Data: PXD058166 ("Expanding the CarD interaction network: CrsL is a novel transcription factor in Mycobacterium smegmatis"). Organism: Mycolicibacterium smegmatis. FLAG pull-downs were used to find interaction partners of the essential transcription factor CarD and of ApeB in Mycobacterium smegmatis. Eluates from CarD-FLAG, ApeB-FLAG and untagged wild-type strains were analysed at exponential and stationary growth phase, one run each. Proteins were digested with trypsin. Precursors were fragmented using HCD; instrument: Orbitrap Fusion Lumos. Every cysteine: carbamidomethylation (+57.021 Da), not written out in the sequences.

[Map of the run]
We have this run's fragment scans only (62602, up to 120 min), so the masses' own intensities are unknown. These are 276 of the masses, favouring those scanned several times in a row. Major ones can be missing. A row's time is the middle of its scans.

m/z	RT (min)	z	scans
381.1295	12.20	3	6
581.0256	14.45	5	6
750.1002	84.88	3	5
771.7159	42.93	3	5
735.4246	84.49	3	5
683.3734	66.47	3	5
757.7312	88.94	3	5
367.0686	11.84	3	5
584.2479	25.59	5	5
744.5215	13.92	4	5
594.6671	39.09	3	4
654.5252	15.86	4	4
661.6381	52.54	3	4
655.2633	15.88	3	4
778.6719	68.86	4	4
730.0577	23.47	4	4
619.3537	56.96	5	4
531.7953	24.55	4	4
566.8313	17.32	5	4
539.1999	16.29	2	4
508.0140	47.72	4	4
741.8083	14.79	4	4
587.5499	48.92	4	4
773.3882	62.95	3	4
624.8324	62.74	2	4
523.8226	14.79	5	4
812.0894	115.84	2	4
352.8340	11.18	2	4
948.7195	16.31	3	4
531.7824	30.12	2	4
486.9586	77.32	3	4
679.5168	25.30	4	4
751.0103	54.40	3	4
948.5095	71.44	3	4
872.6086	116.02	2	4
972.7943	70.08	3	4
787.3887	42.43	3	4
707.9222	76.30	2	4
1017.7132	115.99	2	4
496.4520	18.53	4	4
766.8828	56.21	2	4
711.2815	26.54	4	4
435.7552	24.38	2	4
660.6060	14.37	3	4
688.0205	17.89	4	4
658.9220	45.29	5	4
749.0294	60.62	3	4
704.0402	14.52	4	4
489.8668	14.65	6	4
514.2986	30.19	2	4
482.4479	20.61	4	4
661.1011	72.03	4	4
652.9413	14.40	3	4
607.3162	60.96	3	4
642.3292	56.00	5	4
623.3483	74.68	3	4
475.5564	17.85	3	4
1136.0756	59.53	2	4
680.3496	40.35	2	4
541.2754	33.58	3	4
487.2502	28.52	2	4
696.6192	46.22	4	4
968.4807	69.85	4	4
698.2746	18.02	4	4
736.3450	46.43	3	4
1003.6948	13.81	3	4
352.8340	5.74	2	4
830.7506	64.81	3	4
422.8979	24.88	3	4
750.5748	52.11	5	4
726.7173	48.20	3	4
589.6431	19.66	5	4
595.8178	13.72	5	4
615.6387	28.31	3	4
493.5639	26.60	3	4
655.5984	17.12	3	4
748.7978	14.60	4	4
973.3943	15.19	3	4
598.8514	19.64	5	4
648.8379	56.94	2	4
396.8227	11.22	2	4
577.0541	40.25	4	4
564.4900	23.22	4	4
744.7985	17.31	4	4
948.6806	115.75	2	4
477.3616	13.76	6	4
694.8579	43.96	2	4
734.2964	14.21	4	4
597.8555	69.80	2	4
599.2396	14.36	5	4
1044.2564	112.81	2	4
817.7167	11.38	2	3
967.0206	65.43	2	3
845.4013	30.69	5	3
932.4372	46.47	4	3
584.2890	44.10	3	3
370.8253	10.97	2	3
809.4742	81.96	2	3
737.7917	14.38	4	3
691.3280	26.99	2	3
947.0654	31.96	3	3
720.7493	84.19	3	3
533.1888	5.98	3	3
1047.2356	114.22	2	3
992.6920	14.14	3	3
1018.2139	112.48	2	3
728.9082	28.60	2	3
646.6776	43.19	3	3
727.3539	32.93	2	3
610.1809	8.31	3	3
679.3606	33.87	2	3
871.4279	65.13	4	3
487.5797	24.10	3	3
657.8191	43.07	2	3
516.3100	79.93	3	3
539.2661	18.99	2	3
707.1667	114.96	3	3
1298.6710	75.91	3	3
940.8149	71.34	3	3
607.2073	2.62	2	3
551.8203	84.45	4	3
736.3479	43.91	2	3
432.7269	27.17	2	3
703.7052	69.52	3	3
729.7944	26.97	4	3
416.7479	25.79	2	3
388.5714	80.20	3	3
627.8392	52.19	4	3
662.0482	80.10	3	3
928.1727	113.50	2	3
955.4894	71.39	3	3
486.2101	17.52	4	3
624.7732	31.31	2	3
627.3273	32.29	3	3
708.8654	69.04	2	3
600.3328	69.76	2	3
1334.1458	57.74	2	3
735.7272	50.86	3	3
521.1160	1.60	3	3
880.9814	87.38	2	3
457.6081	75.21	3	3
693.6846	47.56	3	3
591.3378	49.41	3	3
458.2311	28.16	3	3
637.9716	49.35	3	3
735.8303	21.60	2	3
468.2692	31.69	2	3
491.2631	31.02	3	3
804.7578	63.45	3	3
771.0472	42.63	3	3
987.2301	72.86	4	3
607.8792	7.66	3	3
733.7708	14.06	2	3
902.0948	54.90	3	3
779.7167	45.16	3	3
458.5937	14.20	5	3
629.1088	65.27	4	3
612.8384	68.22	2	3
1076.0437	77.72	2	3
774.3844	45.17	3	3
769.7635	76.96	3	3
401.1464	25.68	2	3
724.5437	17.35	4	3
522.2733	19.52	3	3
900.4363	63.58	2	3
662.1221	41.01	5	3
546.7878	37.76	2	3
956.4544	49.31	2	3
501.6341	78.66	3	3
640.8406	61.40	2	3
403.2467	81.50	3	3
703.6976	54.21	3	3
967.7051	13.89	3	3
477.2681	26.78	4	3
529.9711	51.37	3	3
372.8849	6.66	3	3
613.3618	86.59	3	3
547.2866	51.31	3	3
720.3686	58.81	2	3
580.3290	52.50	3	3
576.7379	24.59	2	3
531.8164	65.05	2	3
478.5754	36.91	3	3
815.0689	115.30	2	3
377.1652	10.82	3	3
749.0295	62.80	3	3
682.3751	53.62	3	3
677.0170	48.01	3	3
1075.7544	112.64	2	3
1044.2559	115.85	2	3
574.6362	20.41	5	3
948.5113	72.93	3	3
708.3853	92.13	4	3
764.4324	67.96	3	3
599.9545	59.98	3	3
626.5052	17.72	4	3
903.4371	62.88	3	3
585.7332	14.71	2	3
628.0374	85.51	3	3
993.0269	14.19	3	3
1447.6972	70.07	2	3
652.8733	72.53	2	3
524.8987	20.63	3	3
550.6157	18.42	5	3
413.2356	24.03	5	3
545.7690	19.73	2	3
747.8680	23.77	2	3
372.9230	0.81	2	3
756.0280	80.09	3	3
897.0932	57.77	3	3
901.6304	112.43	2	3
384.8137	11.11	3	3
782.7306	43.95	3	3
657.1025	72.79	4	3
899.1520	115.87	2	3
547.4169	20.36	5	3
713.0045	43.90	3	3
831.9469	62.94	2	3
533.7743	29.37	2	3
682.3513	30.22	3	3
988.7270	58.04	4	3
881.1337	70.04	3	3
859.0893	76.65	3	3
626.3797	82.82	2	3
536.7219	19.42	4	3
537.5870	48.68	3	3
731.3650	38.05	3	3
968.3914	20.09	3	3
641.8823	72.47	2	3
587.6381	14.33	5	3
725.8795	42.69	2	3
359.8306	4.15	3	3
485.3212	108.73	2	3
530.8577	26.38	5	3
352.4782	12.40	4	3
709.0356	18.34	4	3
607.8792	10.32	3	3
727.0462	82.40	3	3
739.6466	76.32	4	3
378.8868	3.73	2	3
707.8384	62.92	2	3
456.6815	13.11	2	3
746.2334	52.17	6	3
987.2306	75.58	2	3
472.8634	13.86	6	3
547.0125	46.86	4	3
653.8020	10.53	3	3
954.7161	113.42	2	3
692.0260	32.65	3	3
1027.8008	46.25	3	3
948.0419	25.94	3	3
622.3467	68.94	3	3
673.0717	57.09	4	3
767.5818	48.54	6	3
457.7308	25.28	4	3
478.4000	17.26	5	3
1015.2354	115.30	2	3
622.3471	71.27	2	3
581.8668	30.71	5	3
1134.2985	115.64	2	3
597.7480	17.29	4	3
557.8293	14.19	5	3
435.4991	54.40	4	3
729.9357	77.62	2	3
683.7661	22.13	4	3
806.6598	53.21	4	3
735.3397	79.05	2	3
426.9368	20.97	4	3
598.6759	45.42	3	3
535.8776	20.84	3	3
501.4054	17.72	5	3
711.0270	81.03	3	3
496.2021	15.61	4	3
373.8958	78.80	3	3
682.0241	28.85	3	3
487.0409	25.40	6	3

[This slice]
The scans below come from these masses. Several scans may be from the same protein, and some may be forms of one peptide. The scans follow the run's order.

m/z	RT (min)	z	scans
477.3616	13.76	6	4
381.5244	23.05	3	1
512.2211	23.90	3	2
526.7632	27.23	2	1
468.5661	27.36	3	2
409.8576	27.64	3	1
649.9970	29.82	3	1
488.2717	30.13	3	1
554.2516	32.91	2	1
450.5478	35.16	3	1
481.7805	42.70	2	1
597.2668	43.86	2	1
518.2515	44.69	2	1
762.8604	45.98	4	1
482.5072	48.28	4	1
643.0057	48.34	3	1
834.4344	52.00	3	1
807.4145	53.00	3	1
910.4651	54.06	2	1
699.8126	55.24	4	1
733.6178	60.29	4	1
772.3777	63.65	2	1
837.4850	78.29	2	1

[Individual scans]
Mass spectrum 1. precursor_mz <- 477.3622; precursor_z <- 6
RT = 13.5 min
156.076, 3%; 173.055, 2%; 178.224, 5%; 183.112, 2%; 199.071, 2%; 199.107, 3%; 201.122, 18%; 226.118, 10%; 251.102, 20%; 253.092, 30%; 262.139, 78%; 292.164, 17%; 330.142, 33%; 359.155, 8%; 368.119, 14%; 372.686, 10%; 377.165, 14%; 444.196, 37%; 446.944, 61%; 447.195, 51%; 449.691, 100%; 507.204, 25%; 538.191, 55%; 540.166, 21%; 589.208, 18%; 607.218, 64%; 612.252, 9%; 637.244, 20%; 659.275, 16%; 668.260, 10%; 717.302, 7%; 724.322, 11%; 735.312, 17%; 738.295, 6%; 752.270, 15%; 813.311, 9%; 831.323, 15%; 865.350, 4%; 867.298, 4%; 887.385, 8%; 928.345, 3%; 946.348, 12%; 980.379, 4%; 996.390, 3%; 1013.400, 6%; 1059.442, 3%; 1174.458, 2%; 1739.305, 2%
Marked peaks: no assignments
Top hit: no peptide assigned

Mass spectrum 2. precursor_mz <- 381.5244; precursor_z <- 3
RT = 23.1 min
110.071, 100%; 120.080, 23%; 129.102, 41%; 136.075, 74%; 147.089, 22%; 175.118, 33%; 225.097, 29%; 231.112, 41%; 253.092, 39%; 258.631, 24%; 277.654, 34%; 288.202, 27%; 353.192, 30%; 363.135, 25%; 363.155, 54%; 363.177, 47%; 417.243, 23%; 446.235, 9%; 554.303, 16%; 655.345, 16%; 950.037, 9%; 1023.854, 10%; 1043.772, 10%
Marked peaks: immonium H at 110.071, immonium F at 120.080, y1+ at 175.118, y4++ at 277.654, y2+ at 288.202, y3+ at 417.243, y4+ at 554.303, y5+ at 655.345
Top hit: QFDPTHEIR
Conf.: 99%

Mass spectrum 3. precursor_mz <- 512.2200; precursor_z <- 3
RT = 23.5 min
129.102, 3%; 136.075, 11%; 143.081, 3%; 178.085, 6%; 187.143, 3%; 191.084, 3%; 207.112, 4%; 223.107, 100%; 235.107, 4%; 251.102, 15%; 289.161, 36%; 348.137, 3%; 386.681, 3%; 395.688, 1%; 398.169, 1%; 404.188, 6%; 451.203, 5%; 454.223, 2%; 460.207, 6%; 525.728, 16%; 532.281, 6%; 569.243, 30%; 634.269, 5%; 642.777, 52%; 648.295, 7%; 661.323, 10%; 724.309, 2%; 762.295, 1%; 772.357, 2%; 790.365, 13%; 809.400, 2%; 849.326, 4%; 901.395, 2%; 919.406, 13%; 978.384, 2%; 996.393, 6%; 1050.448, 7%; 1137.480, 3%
Marked peaks: immonium Y at 136.075, internal FS-CO at 207.112, a2+ at 223.107, internal FS at 235.107, b2+ at 251.102, y2+ at 289.161, y6-H2O++ at 386.681, y6++ at 395.688, b3+ at 398.169, y3+ at 404.188, y7-H2O++ at 451.203, y7++ at 460.207, y8++ at 525.728, y4+ at 532.281, y9++ at 569.243, y10-NH3++ at 634.269, y10++ at 642.777, y5+ at 661.323, y11++ at 724.309, y6-H2O+ at 772.357, y6+ at 790.365, y7-H2O+ at 901.395, y7+ at 919.406, y8+ at 1050.448, y9+ at 1137.480
Top hit: SYFSMEEEKDNR
Conf.: 99%

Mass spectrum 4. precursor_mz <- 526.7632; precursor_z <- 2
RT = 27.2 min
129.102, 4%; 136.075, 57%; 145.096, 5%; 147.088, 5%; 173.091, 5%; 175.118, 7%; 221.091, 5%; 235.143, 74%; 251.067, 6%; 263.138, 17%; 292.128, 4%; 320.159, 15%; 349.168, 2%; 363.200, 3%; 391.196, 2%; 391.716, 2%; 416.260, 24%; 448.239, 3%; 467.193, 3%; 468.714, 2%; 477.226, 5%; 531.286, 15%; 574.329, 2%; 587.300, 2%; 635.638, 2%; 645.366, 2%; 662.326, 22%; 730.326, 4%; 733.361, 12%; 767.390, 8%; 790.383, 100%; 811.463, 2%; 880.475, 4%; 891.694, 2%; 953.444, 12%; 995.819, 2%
Marked peaks: immonium Y at 136.075, y1+ at 175.118, internal YG at 221.091, a2+ at 235.143, b2+ at 263.138, internal YGA at 292.128, b3+ at 320.159, a4+ at 363.200, b4+ at 391.196, y4+ at 416.260, y9-NH3++ at 468.714, y9++ at 477.226, y5+ at 531.286, y6+ at 662.326, y7+ at 733.361, y8+ at 790.383, y9+ at 953.444
Top hit: VYGAMDGAIR
Conf.: 99%

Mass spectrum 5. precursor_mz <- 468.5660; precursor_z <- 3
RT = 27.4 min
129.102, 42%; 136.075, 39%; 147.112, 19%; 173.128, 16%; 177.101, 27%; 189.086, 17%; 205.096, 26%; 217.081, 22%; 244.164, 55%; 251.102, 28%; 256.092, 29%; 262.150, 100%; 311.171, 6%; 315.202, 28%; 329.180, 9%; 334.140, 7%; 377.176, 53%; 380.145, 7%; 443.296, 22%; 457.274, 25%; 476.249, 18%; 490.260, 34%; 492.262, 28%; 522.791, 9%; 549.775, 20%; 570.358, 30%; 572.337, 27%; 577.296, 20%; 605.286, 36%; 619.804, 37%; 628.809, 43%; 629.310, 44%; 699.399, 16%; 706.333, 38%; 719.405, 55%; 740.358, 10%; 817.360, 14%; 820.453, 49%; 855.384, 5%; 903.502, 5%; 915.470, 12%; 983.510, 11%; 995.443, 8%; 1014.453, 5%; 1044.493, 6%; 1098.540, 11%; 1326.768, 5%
Marked peaks: y1-H2O+ at 129.102, immonium Y at 136.075, y1+ at 147.112, a2+ at 177.101, internal TD-CO at 189.086, b2+ at 205.096, internal TD at 217.081, y2+ at 244.164, internal EKA-H2O at 311.171, y3+ at 315.202, internal EKA at 329.180, internal TDY at 380.145, y4+ at 443.296, internal FEKA at 476.249, y8++ at 492.262, y9++ at 549.775, y5+ at 572.337, y11-H2O++ at 619.804, y11++ at 628.809, y11++ M+1 at 629.310, y6+ at 719.405, y7+ at 820.453, y8+ at 983.510, y9+ at 1098.540
Top hit: FGTDYTFEKAPK
Conf.: 99%

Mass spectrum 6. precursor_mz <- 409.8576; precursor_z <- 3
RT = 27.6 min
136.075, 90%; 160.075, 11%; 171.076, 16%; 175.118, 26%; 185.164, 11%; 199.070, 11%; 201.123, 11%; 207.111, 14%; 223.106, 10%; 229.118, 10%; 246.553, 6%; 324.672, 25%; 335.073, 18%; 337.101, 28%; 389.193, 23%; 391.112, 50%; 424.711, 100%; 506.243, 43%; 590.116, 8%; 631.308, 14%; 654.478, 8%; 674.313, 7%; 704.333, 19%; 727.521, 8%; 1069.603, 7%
Marked peaks: immonium Y at 136.075, y1+ at 175.118, b2-H2O+ at 199.070, y4++ at 324.672, y5++ at 389.193, y6++ at 424.711, y7++ at 506.243, y4-NH3+ at 631.308
Top hit: ESYAEMWRR
Conf.: 98%

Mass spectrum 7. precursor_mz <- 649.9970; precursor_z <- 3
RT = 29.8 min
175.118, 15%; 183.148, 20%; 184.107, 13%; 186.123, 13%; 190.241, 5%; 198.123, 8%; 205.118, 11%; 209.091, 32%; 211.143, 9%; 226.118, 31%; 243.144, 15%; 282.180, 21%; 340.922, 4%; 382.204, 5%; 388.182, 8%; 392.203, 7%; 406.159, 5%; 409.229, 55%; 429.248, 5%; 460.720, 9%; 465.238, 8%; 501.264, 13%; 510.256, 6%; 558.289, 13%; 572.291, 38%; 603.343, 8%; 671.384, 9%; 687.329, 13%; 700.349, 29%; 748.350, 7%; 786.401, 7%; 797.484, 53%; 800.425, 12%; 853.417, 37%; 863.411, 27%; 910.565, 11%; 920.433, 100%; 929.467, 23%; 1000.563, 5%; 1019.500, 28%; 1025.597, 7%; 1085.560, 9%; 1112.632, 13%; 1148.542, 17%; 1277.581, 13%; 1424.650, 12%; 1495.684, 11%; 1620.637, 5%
Marked peaks: y1+ at 175.118, internal PI-CO at 183.148, y3++ at 205.118, internal PI at 211.143, b2-NH3+ at 226.118, b2+ at 243.144, internal PIA at 282.180, y3-NH3+ at 392.203, internal FEE at 406.159, y3+ at 409.229, internal PIAF at 429.248, y7++ at 460.720, b8++ at 465.238, y8++ at 510.256, internal PIAFE at 558.289, y4+ at 572.291, b6+ at 671.384, internal PIAFEE at 687.329, y5+ at 700.349, y12++ at 748.350, b7+ at 800.425, y14++ at 853.417, y6+ at 863.411, y7+ at 920.433, b8+ at 929.467, y8+ at 1019.500, b10+ at 1085.560, y9+ at 1148.542, y10+ at 1277.581, y11+ at 1424.650, y12+ at 1495.684
Top hit: NKPIAFEEVGYQYPHR
Conf.: 99%

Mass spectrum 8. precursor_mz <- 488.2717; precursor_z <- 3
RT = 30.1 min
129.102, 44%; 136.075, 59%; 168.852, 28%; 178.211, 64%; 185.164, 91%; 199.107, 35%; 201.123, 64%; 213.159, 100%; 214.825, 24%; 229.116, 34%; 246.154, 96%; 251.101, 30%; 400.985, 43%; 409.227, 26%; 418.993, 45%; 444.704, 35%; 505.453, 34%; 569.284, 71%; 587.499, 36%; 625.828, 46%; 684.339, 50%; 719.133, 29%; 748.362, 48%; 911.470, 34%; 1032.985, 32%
Marked peaks: a2+ at 185.164, b2+ at 213.159, y2+ at 246.154, y10++ at 569.284, y11++ at 625.828, y6+ at 684.339, y8+ at 911.470
Top hit: VLLPEQVSHVDAR
Conf.: 90%

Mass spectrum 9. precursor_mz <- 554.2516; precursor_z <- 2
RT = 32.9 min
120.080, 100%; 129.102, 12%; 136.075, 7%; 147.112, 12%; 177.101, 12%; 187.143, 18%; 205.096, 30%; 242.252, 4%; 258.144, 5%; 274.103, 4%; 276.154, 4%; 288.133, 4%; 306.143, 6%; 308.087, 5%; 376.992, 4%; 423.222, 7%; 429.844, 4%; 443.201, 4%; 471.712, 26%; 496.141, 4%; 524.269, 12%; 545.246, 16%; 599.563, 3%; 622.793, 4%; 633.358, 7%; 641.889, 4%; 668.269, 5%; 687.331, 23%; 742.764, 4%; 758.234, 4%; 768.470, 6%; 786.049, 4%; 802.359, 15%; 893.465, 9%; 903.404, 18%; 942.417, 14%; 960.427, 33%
Compared with scan 5, this peptide measures about 296.19 Da lighter. The peaks in common include that scan's b2+ and y1+. Moved by the same mass: that scan's y5+ to 276.154 (y2+ here), y6+ to 423.222 (y3+ here), y7+ to 524.269 (y4+ here), y8+ to 687.331 (y5+ here), y9+ to 802.359 (y6+ here).
Marked peaks: immonium F at 120.080, y1-H2O+ at 129.102, immonium Y at 136.075, y1+ at 147.112, a2+ at 177.101, b2+ at 205.096, y2-H2O+ at 258.144, internal GTD at 274.103, y2+ at 276.154, b3-H2O+ at 288.133, b3+ at 306.143, y3+ at 423.222, y7-H2O++ at 443.201, y8-H2O++ at 471.712, y4+ at 524.269, p-H2O++ at 545.246, y5+ at 687.331, y6+ at 802.359, y7+ at 903.404, y8-H2O+ at 942.417, y8+ at 960.427
Top hit: FGTDYTFEK
Conf.: 99%

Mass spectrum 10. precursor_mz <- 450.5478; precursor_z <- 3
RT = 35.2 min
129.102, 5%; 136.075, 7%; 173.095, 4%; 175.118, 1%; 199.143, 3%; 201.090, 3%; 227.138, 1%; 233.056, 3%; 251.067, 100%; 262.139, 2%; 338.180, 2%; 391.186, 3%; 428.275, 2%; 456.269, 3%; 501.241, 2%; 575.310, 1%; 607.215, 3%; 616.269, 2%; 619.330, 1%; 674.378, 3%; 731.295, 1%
Marked peaks: immonium Y at 136.075, y1+ at 175.118, y2+ at 338.180, a3+ at 428.275, b3+ at 456.269, y3+ at 501.241, y4+ at 616.269, b4+ at 619.330, y5+ at 731.295
Top hit: RWIYDDYYR
Conf.: 90%

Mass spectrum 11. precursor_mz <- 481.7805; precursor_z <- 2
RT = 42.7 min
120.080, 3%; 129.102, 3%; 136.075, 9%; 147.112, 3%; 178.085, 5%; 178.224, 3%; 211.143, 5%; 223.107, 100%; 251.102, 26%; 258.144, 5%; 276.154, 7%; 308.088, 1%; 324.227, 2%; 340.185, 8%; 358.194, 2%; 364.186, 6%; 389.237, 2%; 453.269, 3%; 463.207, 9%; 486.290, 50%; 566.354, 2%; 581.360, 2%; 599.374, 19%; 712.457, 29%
Marked peaks: y1-H2O+ at 129.102, immonium Y at 136.075, y1+ at 147.112, internal LP at 211.143, a2+ at 223.107, b2+ at 251.102, y2-H2O+ at 258.144, y2+ at 276.154, internal LLP at 324.227, internal PLE at 340.185, b3+ at 364.186, y3+ at 389.237, internal LPLE at 453.269, y4+ at 486.290, y5-H2O+ at 581.360, y5+ at 599.374, y6+ at 712.457
Top hit: SYLLPLEK
Conf.: 99%

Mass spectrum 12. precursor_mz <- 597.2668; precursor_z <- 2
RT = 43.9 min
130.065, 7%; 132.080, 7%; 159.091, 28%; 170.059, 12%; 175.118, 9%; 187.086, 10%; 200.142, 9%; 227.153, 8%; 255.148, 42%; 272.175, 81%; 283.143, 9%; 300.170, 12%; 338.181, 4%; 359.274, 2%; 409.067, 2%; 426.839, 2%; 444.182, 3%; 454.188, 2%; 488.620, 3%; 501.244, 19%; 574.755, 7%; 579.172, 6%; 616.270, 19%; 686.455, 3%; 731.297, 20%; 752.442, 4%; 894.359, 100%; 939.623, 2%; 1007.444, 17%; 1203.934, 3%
Compared with scan 10, this peptide measures about 156.10 Da lighter. Shared peaks include scan 10's y1+, y2+, y3+, y4+ and y5+. Shifted by that mass: scan 10's b3+ to 300.170 (b2+ here).
Marked peaks: immonium W at 159.091, y1+ at 175.118, a2+ at 272.175, b2+ at 300.170, y2+ at 338.181, y3+ at 501.244, y4+ at 616.270, y5+ at 731.297, y6+ at 894.359, y7+ at 1007.444
Top hit: WIYDDYYR
Conf.: 99%

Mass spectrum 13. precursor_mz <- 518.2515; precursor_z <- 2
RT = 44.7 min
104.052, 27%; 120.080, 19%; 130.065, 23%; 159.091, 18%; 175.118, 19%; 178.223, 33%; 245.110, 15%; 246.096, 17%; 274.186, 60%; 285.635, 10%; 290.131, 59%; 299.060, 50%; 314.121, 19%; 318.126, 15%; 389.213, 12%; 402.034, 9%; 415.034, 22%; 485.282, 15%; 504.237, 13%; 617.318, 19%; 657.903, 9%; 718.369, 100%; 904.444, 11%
Marked peaks: immonium M at 104.052, immonium W at 159.091, y1+ at 175.118, y2+ at 274.186, a2+ at 290.131, b2+ at 318.126, y3+ at 389.213, y4+ at 504.237, y5+ at 617.318, y6+ at 718.369, y7+ at 904.444
Top hit: MWTLDDVR
Conf.: 99%

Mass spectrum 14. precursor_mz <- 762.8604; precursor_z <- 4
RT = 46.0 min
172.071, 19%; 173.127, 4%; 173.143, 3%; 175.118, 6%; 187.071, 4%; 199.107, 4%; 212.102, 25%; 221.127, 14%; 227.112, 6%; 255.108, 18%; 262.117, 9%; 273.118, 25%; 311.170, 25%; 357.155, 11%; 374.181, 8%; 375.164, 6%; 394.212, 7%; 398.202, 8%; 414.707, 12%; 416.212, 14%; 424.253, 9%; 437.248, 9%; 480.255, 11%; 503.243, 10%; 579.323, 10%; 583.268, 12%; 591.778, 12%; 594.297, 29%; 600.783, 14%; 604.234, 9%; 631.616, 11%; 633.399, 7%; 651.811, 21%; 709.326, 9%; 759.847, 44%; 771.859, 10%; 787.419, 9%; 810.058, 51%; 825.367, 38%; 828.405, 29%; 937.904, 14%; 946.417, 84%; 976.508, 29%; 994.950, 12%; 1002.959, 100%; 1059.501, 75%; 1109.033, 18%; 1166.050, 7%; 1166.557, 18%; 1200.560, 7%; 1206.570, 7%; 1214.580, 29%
Marked peaks: b2+ at 172.071, y1+ at 175.118, internal DA at 187.071, internal PN at 212.102, b3-H2O+ at 255.108, internal FN at 262.117, b3+ at 273.118, internal PNV at 311.170, y7++ at 394.212, internal SPNV at 398.202, internal PNVL at 424.253, y4+ at 480.255, y5+ at 579.323, y10++ at 594.297, b6-NH3+ at 604.234, y11++ at 651.811, y12++ at 709.326, y13++ at 759.847, y7+ at 787.419, y21+++ at 810.058, y14++ at 825.367, y16-NH3++ at 937.904, y16++ at 946.417, y17++ at 1002.959, y18++ at 1059.501, y19++ at 1109.033, y20++ at 1166.050, y20++ M+1 at 1166.557, y21++ at 1214.580
Top hit: GNTFNSPNVLLNQMTDDERDAHVAAYR
Conf.: 99%

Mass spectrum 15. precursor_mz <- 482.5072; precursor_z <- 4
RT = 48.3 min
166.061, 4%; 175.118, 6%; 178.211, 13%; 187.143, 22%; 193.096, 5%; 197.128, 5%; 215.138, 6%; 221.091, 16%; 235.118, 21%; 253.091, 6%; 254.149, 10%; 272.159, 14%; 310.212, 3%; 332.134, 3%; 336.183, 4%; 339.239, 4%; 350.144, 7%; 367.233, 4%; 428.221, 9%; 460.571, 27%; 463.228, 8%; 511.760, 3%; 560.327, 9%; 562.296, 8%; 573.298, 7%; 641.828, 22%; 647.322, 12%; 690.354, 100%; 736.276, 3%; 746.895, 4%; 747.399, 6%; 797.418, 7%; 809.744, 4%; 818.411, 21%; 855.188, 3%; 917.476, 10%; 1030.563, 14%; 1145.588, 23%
Marked peaks: y1+ at 175.118, internal LT-CO at 187.143, a2+ at 193.096, internal LT-H2O at 197.128, internal LT at 215.138, b2+ at 221.091, internal PH at 235.118, internal HD at 253.091, internal GLT-H2O at 254.149, internal GLT at 272.159, y5-H2O++ at 336.183, internal PHD at 350.144, y10+++ at 428.221, y11+++ at 460.571, internal IPHD at 463.228, y4+ at 560.327, internal PHDLV at 562.296, y9++ at 573.298, y10++ at 641.828, y11++ at 690.354, y12++ at 746.895, y12++ M+1 at 747.399, y13++ at 797.418, y6+ at 818.411, y7+ at 917.476, y8+ at 1030.563, y9+ at 1145.588
Top hit: YGLTIPHDLVEEAWKR
Conf.: 99%

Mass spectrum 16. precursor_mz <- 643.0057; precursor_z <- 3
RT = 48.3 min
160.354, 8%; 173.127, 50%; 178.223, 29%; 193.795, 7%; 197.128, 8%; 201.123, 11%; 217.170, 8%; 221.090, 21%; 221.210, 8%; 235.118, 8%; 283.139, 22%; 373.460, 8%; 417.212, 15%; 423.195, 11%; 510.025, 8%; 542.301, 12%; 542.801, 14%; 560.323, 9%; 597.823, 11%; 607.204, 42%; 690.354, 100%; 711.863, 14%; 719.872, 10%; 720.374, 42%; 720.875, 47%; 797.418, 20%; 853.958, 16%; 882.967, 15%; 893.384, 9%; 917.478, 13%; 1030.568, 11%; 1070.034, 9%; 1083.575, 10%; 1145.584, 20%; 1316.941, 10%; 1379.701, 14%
Same neutral mass as scan 15, at another charge and at about the same time. The peaks in common include scan 15's b2+, y4+, y7+, y8+, y9+, y11++ and y13++.
Marked peaks: b2+ at 221.090, b4-H2O+ at 417.212, y4+ at 560.323, y11++ at 690.354, y13++ at 797.418, y14++ at 853.958, y7+ at 917.478, y8+ at 1030.568, y9+ at 1145.584, y11+ at 1379.701
Top hit: YGLTIPHDLVEEAWKR
Conf.: 99%

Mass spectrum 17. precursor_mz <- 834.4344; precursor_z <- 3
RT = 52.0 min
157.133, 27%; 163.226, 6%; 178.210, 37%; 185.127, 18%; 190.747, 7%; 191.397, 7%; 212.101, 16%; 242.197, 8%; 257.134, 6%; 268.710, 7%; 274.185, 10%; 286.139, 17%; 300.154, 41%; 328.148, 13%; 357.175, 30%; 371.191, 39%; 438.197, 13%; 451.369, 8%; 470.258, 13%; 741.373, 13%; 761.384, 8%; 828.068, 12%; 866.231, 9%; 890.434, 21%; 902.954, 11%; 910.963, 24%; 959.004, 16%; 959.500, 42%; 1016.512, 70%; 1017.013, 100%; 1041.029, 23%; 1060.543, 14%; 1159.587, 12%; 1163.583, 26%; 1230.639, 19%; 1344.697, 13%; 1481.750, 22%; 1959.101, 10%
Marked peaks: a2+ at 157.133, b2+ at 185.127, internal PN at 212.101, y2+ at 274.185, internal DAV at 286.139, b3+ at 300.154, b4+ at 371.191, internal PNPE at 438.197, b5+ at 470.258, y13++ at 741.373, b8-NH3+ at 761.384, y7+ at 890.434, y16++ at 910.963, y18++ at 1016.512, y18++ M+1 at 1017.013, b20-H2O++ at 1041.029, y9+ at 1060.543, y11+ at 1230.639, y12+ at 1344.697, y13+ at 1481.750
Top hit: AIDAVPNPEIHNGLAVQMIDEVR
Conf.: 99%

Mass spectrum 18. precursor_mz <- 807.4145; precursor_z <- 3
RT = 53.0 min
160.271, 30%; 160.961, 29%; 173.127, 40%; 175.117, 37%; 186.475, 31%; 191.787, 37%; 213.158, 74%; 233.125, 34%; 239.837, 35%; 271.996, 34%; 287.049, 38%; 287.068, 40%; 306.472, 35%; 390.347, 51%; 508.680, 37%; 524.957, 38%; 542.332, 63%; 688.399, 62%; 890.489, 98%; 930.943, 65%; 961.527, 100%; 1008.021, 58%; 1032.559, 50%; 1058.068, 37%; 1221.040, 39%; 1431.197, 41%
Marked peaks: y1+ at 175.117, b2+ at 213.158, b5-H2O+ at 542.332, y6+ at 688.399, y8+ at 890.489, y19++ at 930.943, y9+ at 961.527, y10+ at 1032.559
Top hit: VLVTFPGEGDASSQAATTTIEAVR
Conf.: 90%

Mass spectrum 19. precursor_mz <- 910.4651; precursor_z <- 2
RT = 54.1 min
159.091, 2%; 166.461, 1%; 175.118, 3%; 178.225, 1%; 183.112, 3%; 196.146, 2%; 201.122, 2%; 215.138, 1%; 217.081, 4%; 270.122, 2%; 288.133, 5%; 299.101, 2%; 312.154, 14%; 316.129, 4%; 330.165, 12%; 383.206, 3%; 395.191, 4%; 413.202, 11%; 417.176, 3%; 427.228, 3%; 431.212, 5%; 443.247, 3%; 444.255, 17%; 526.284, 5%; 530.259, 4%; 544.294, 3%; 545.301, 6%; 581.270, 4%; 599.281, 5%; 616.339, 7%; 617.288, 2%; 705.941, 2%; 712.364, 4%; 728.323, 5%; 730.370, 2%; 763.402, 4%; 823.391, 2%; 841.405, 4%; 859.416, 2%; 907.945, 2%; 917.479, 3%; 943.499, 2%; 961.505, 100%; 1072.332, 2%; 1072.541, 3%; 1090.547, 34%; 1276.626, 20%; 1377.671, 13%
Marked peaks: immonium W at 159.091, y1+ at 175.118, b2-H2O+ at 183.112, b2+ at 201.122, internal LT at 215.138, internal SE at 217.081, internal TW-H2O at 270.122, internal TW at 288.133, b3-H2O+ at 312.154, internal WE at 316.129, b3+ at 330.165, internal TWE at 417.176, y4-NH3+ at 427.228, internal SELT at 431.212, b4+ at 443.247, y4+ at 444.255, b5-H2O+ at 526.284, internal ELTW at 530.259, b5+ at 544.294, y5+ at 545.301, y6+ at 616.339, b6-H2O+ at 712.364, b6+ at 730.370, y7+ at 763.402, b7-H2O+ at 841.405, b7+ at 859.416, y9-H2O+ at 943.499, y9+ at 961.505, y10-H2O+ at 1072.541, y10+ at 1090.547, y11+ at 1276.626, y12+ at 1377.671
Top hit: ISELTWEPTFATPATR
Conf.: 99%

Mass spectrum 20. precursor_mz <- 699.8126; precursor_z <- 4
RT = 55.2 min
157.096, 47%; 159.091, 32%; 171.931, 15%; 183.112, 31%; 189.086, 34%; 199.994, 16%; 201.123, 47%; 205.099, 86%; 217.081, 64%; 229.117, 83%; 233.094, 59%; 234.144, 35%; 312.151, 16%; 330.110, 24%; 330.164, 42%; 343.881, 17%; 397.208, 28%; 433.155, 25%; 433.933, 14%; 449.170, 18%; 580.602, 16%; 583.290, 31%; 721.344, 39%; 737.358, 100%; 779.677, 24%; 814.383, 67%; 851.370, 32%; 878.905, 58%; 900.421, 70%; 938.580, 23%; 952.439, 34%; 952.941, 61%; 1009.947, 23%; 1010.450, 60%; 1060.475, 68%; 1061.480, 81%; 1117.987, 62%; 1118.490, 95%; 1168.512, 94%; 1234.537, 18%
Marked peaks: immonium W at 159.091, internal DT-CO at 189.086, a2+ at 201.123, internal TM-CO at 205.099, internal DT at 217.081, b2+ at 229.117, internal TM at 233.094, y2+ at 234.144, b3-H2O+ at 312.151, b3+ at 330.164, y3+ at 397.208, internal TDTD at 433.155, internal DTMT at 449.170, y4+ at 583.290, y11++ at 721.344, y6+ at 737.358, y12++ at 814.383, y13++ at 878.905, y7+ at 900.421, y14++ at 952.439, y14++ M+1 at 952.941, y15++ at 1009.947, y16++ at 1060.475, y17++ at 1117.987, y17++ M+1 at 1118.490, y18++ at 1168.512
Top hit: IDTMTDTDFEWFEHKYPGWYSK
Conf.: 99%

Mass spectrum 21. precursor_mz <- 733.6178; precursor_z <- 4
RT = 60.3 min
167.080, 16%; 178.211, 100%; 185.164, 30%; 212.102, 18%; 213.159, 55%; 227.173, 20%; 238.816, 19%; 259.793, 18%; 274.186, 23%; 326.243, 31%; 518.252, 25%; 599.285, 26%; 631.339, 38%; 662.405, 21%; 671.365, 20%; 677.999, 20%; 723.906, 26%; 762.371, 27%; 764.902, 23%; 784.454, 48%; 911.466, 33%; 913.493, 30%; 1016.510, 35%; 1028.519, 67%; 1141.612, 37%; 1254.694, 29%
Marked peaks: y2+ at 274.186, y4+ at 518.252, y5+ at 631.339, y18+++ at 677.999, y6+ at 762.371, y18++ at 1016.510
Top hit: AMPMAIDAVPNPEIHNGLAVQMIDEVR
Conf.: 60%
Runners-up: something unlisted (40%)

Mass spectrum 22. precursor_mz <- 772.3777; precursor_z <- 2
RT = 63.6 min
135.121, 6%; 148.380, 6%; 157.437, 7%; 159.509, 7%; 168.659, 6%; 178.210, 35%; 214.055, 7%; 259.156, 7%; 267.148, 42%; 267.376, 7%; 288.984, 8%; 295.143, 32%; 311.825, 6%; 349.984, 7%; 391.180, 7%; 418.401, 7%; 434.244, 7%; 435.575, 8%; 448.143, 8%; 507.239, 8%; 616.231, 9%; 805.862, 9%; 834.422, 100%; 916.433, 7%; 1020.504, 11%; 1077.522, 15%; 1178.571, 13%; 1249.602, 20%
Marked peaks: a2+ at 267.148, b2+ at 295.143, y6+ at 834.422, y8+ at 1077.522, y9+ at 1178.571, y10+ at 1249.602
Top hit: FFATGWPVNYWR
Conf.: 90%

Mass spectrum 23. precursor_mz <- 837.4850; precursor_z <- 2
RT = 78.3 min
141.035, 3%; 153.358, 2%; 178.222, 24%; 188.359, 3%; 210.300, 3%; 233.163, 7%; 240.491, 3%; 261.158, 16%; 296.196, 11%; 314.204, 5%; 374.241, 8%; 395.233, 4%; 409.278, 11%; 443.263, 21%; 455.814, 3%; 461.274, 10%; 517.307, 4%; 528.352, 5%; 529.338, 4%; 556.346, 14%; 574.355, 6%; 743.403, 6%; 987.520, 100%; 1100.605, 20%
Marked peaks: a2+ at 233.163, b2+ at 261.158, internal LSI-H2O at 296.196, internal LSI at 314.204, b3+ at 374.241, b4-H2O+ at 443.263, b4+ at 461.274, y5+ at 517.307, b5-H2O+ at 556.346, b5+ at 574.355, y7+ at 743.403, y9+ at 987.520, y10+ at 1100.605
Top hit: LFLSIIPFPEISAAR
Conf.: 99%

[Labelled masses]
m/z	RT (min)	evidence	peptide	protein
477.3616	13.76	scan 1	unassigned	-
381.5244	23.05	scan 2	QFDPTHEIR	mmpL11
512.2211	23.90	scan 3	SYFSMEEEKDNR	mimA
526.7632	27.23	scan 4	VYGAMDGAIR	mimA
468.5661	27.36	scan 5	FGTDYTFEKAPK	mimA
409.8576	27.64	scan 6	ESYAEMWRR	mimA
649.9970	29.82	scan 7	NKPIAFEEVGYQYPHR	mimA
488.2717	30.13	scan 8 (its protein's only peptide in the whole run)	VLLPEQVSHVDAR	thrB (rests on one peptide)
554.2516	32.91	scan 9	FGTDYTFEK	mimA
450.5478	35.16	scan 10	RWIYDDYYR	mimA
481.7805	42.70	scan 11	SYLLPLEK	mimA
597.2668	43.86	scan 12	WIYDDYYR	mimA
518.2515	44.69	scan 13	MWTLDDVR	mimA
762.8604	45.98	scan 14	GNTFNSPNVLLNQMTDDERDAHVAAYR	mimA
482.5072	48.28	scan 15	YGLTIPHDLVEEAWKR	mimA
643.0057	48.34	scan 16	YGLTIPHDLVEEAWKR	mimA
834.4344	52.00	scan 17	AIDAVPNPEIHNGLAVQMIDEVR	mimA
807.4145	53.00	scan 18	VLVTFPGEGDASSQAATTTIEAVR	mmpL11
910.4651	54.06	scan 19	ISELTWEPTFATPATR	mimA
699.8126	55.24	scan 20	IDTMTDTDFEWFEHKYPGWYSK	mimA
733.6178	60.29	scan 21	AMPMAIDAVPNPEIHNGLAVQMIDEVR (uncertain)	mimA, if the peptide is right
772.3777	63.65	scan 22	FFATGWPVNYWR	mimA
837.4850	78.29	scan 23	LFLSIIPFPEISAAR	mimA

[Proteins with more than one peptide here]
- Scans 2 and 18: 2 peptides of Mycolic acid-containing lipids exporter MmpL11 (mmpL11, A0QP18). These scans cover residues 399-407 and 427-450 of its 954 residues.
- Scans 3, 4, 5, 6, 7, 9, 10, 11, 12, 13, 14, 15, 16, 17, 19, 20, 22 and 23: 17 peptides of Propane 2-monooxygenase, hydroxylase component large subunit (mimA, A0QTU8). These scans cover residues 13-40, 50-71, 88-102, 107-129, 285-325, 338-371, 388-403 and 502-536 of its 542 residues. Scan 21 may belong here too.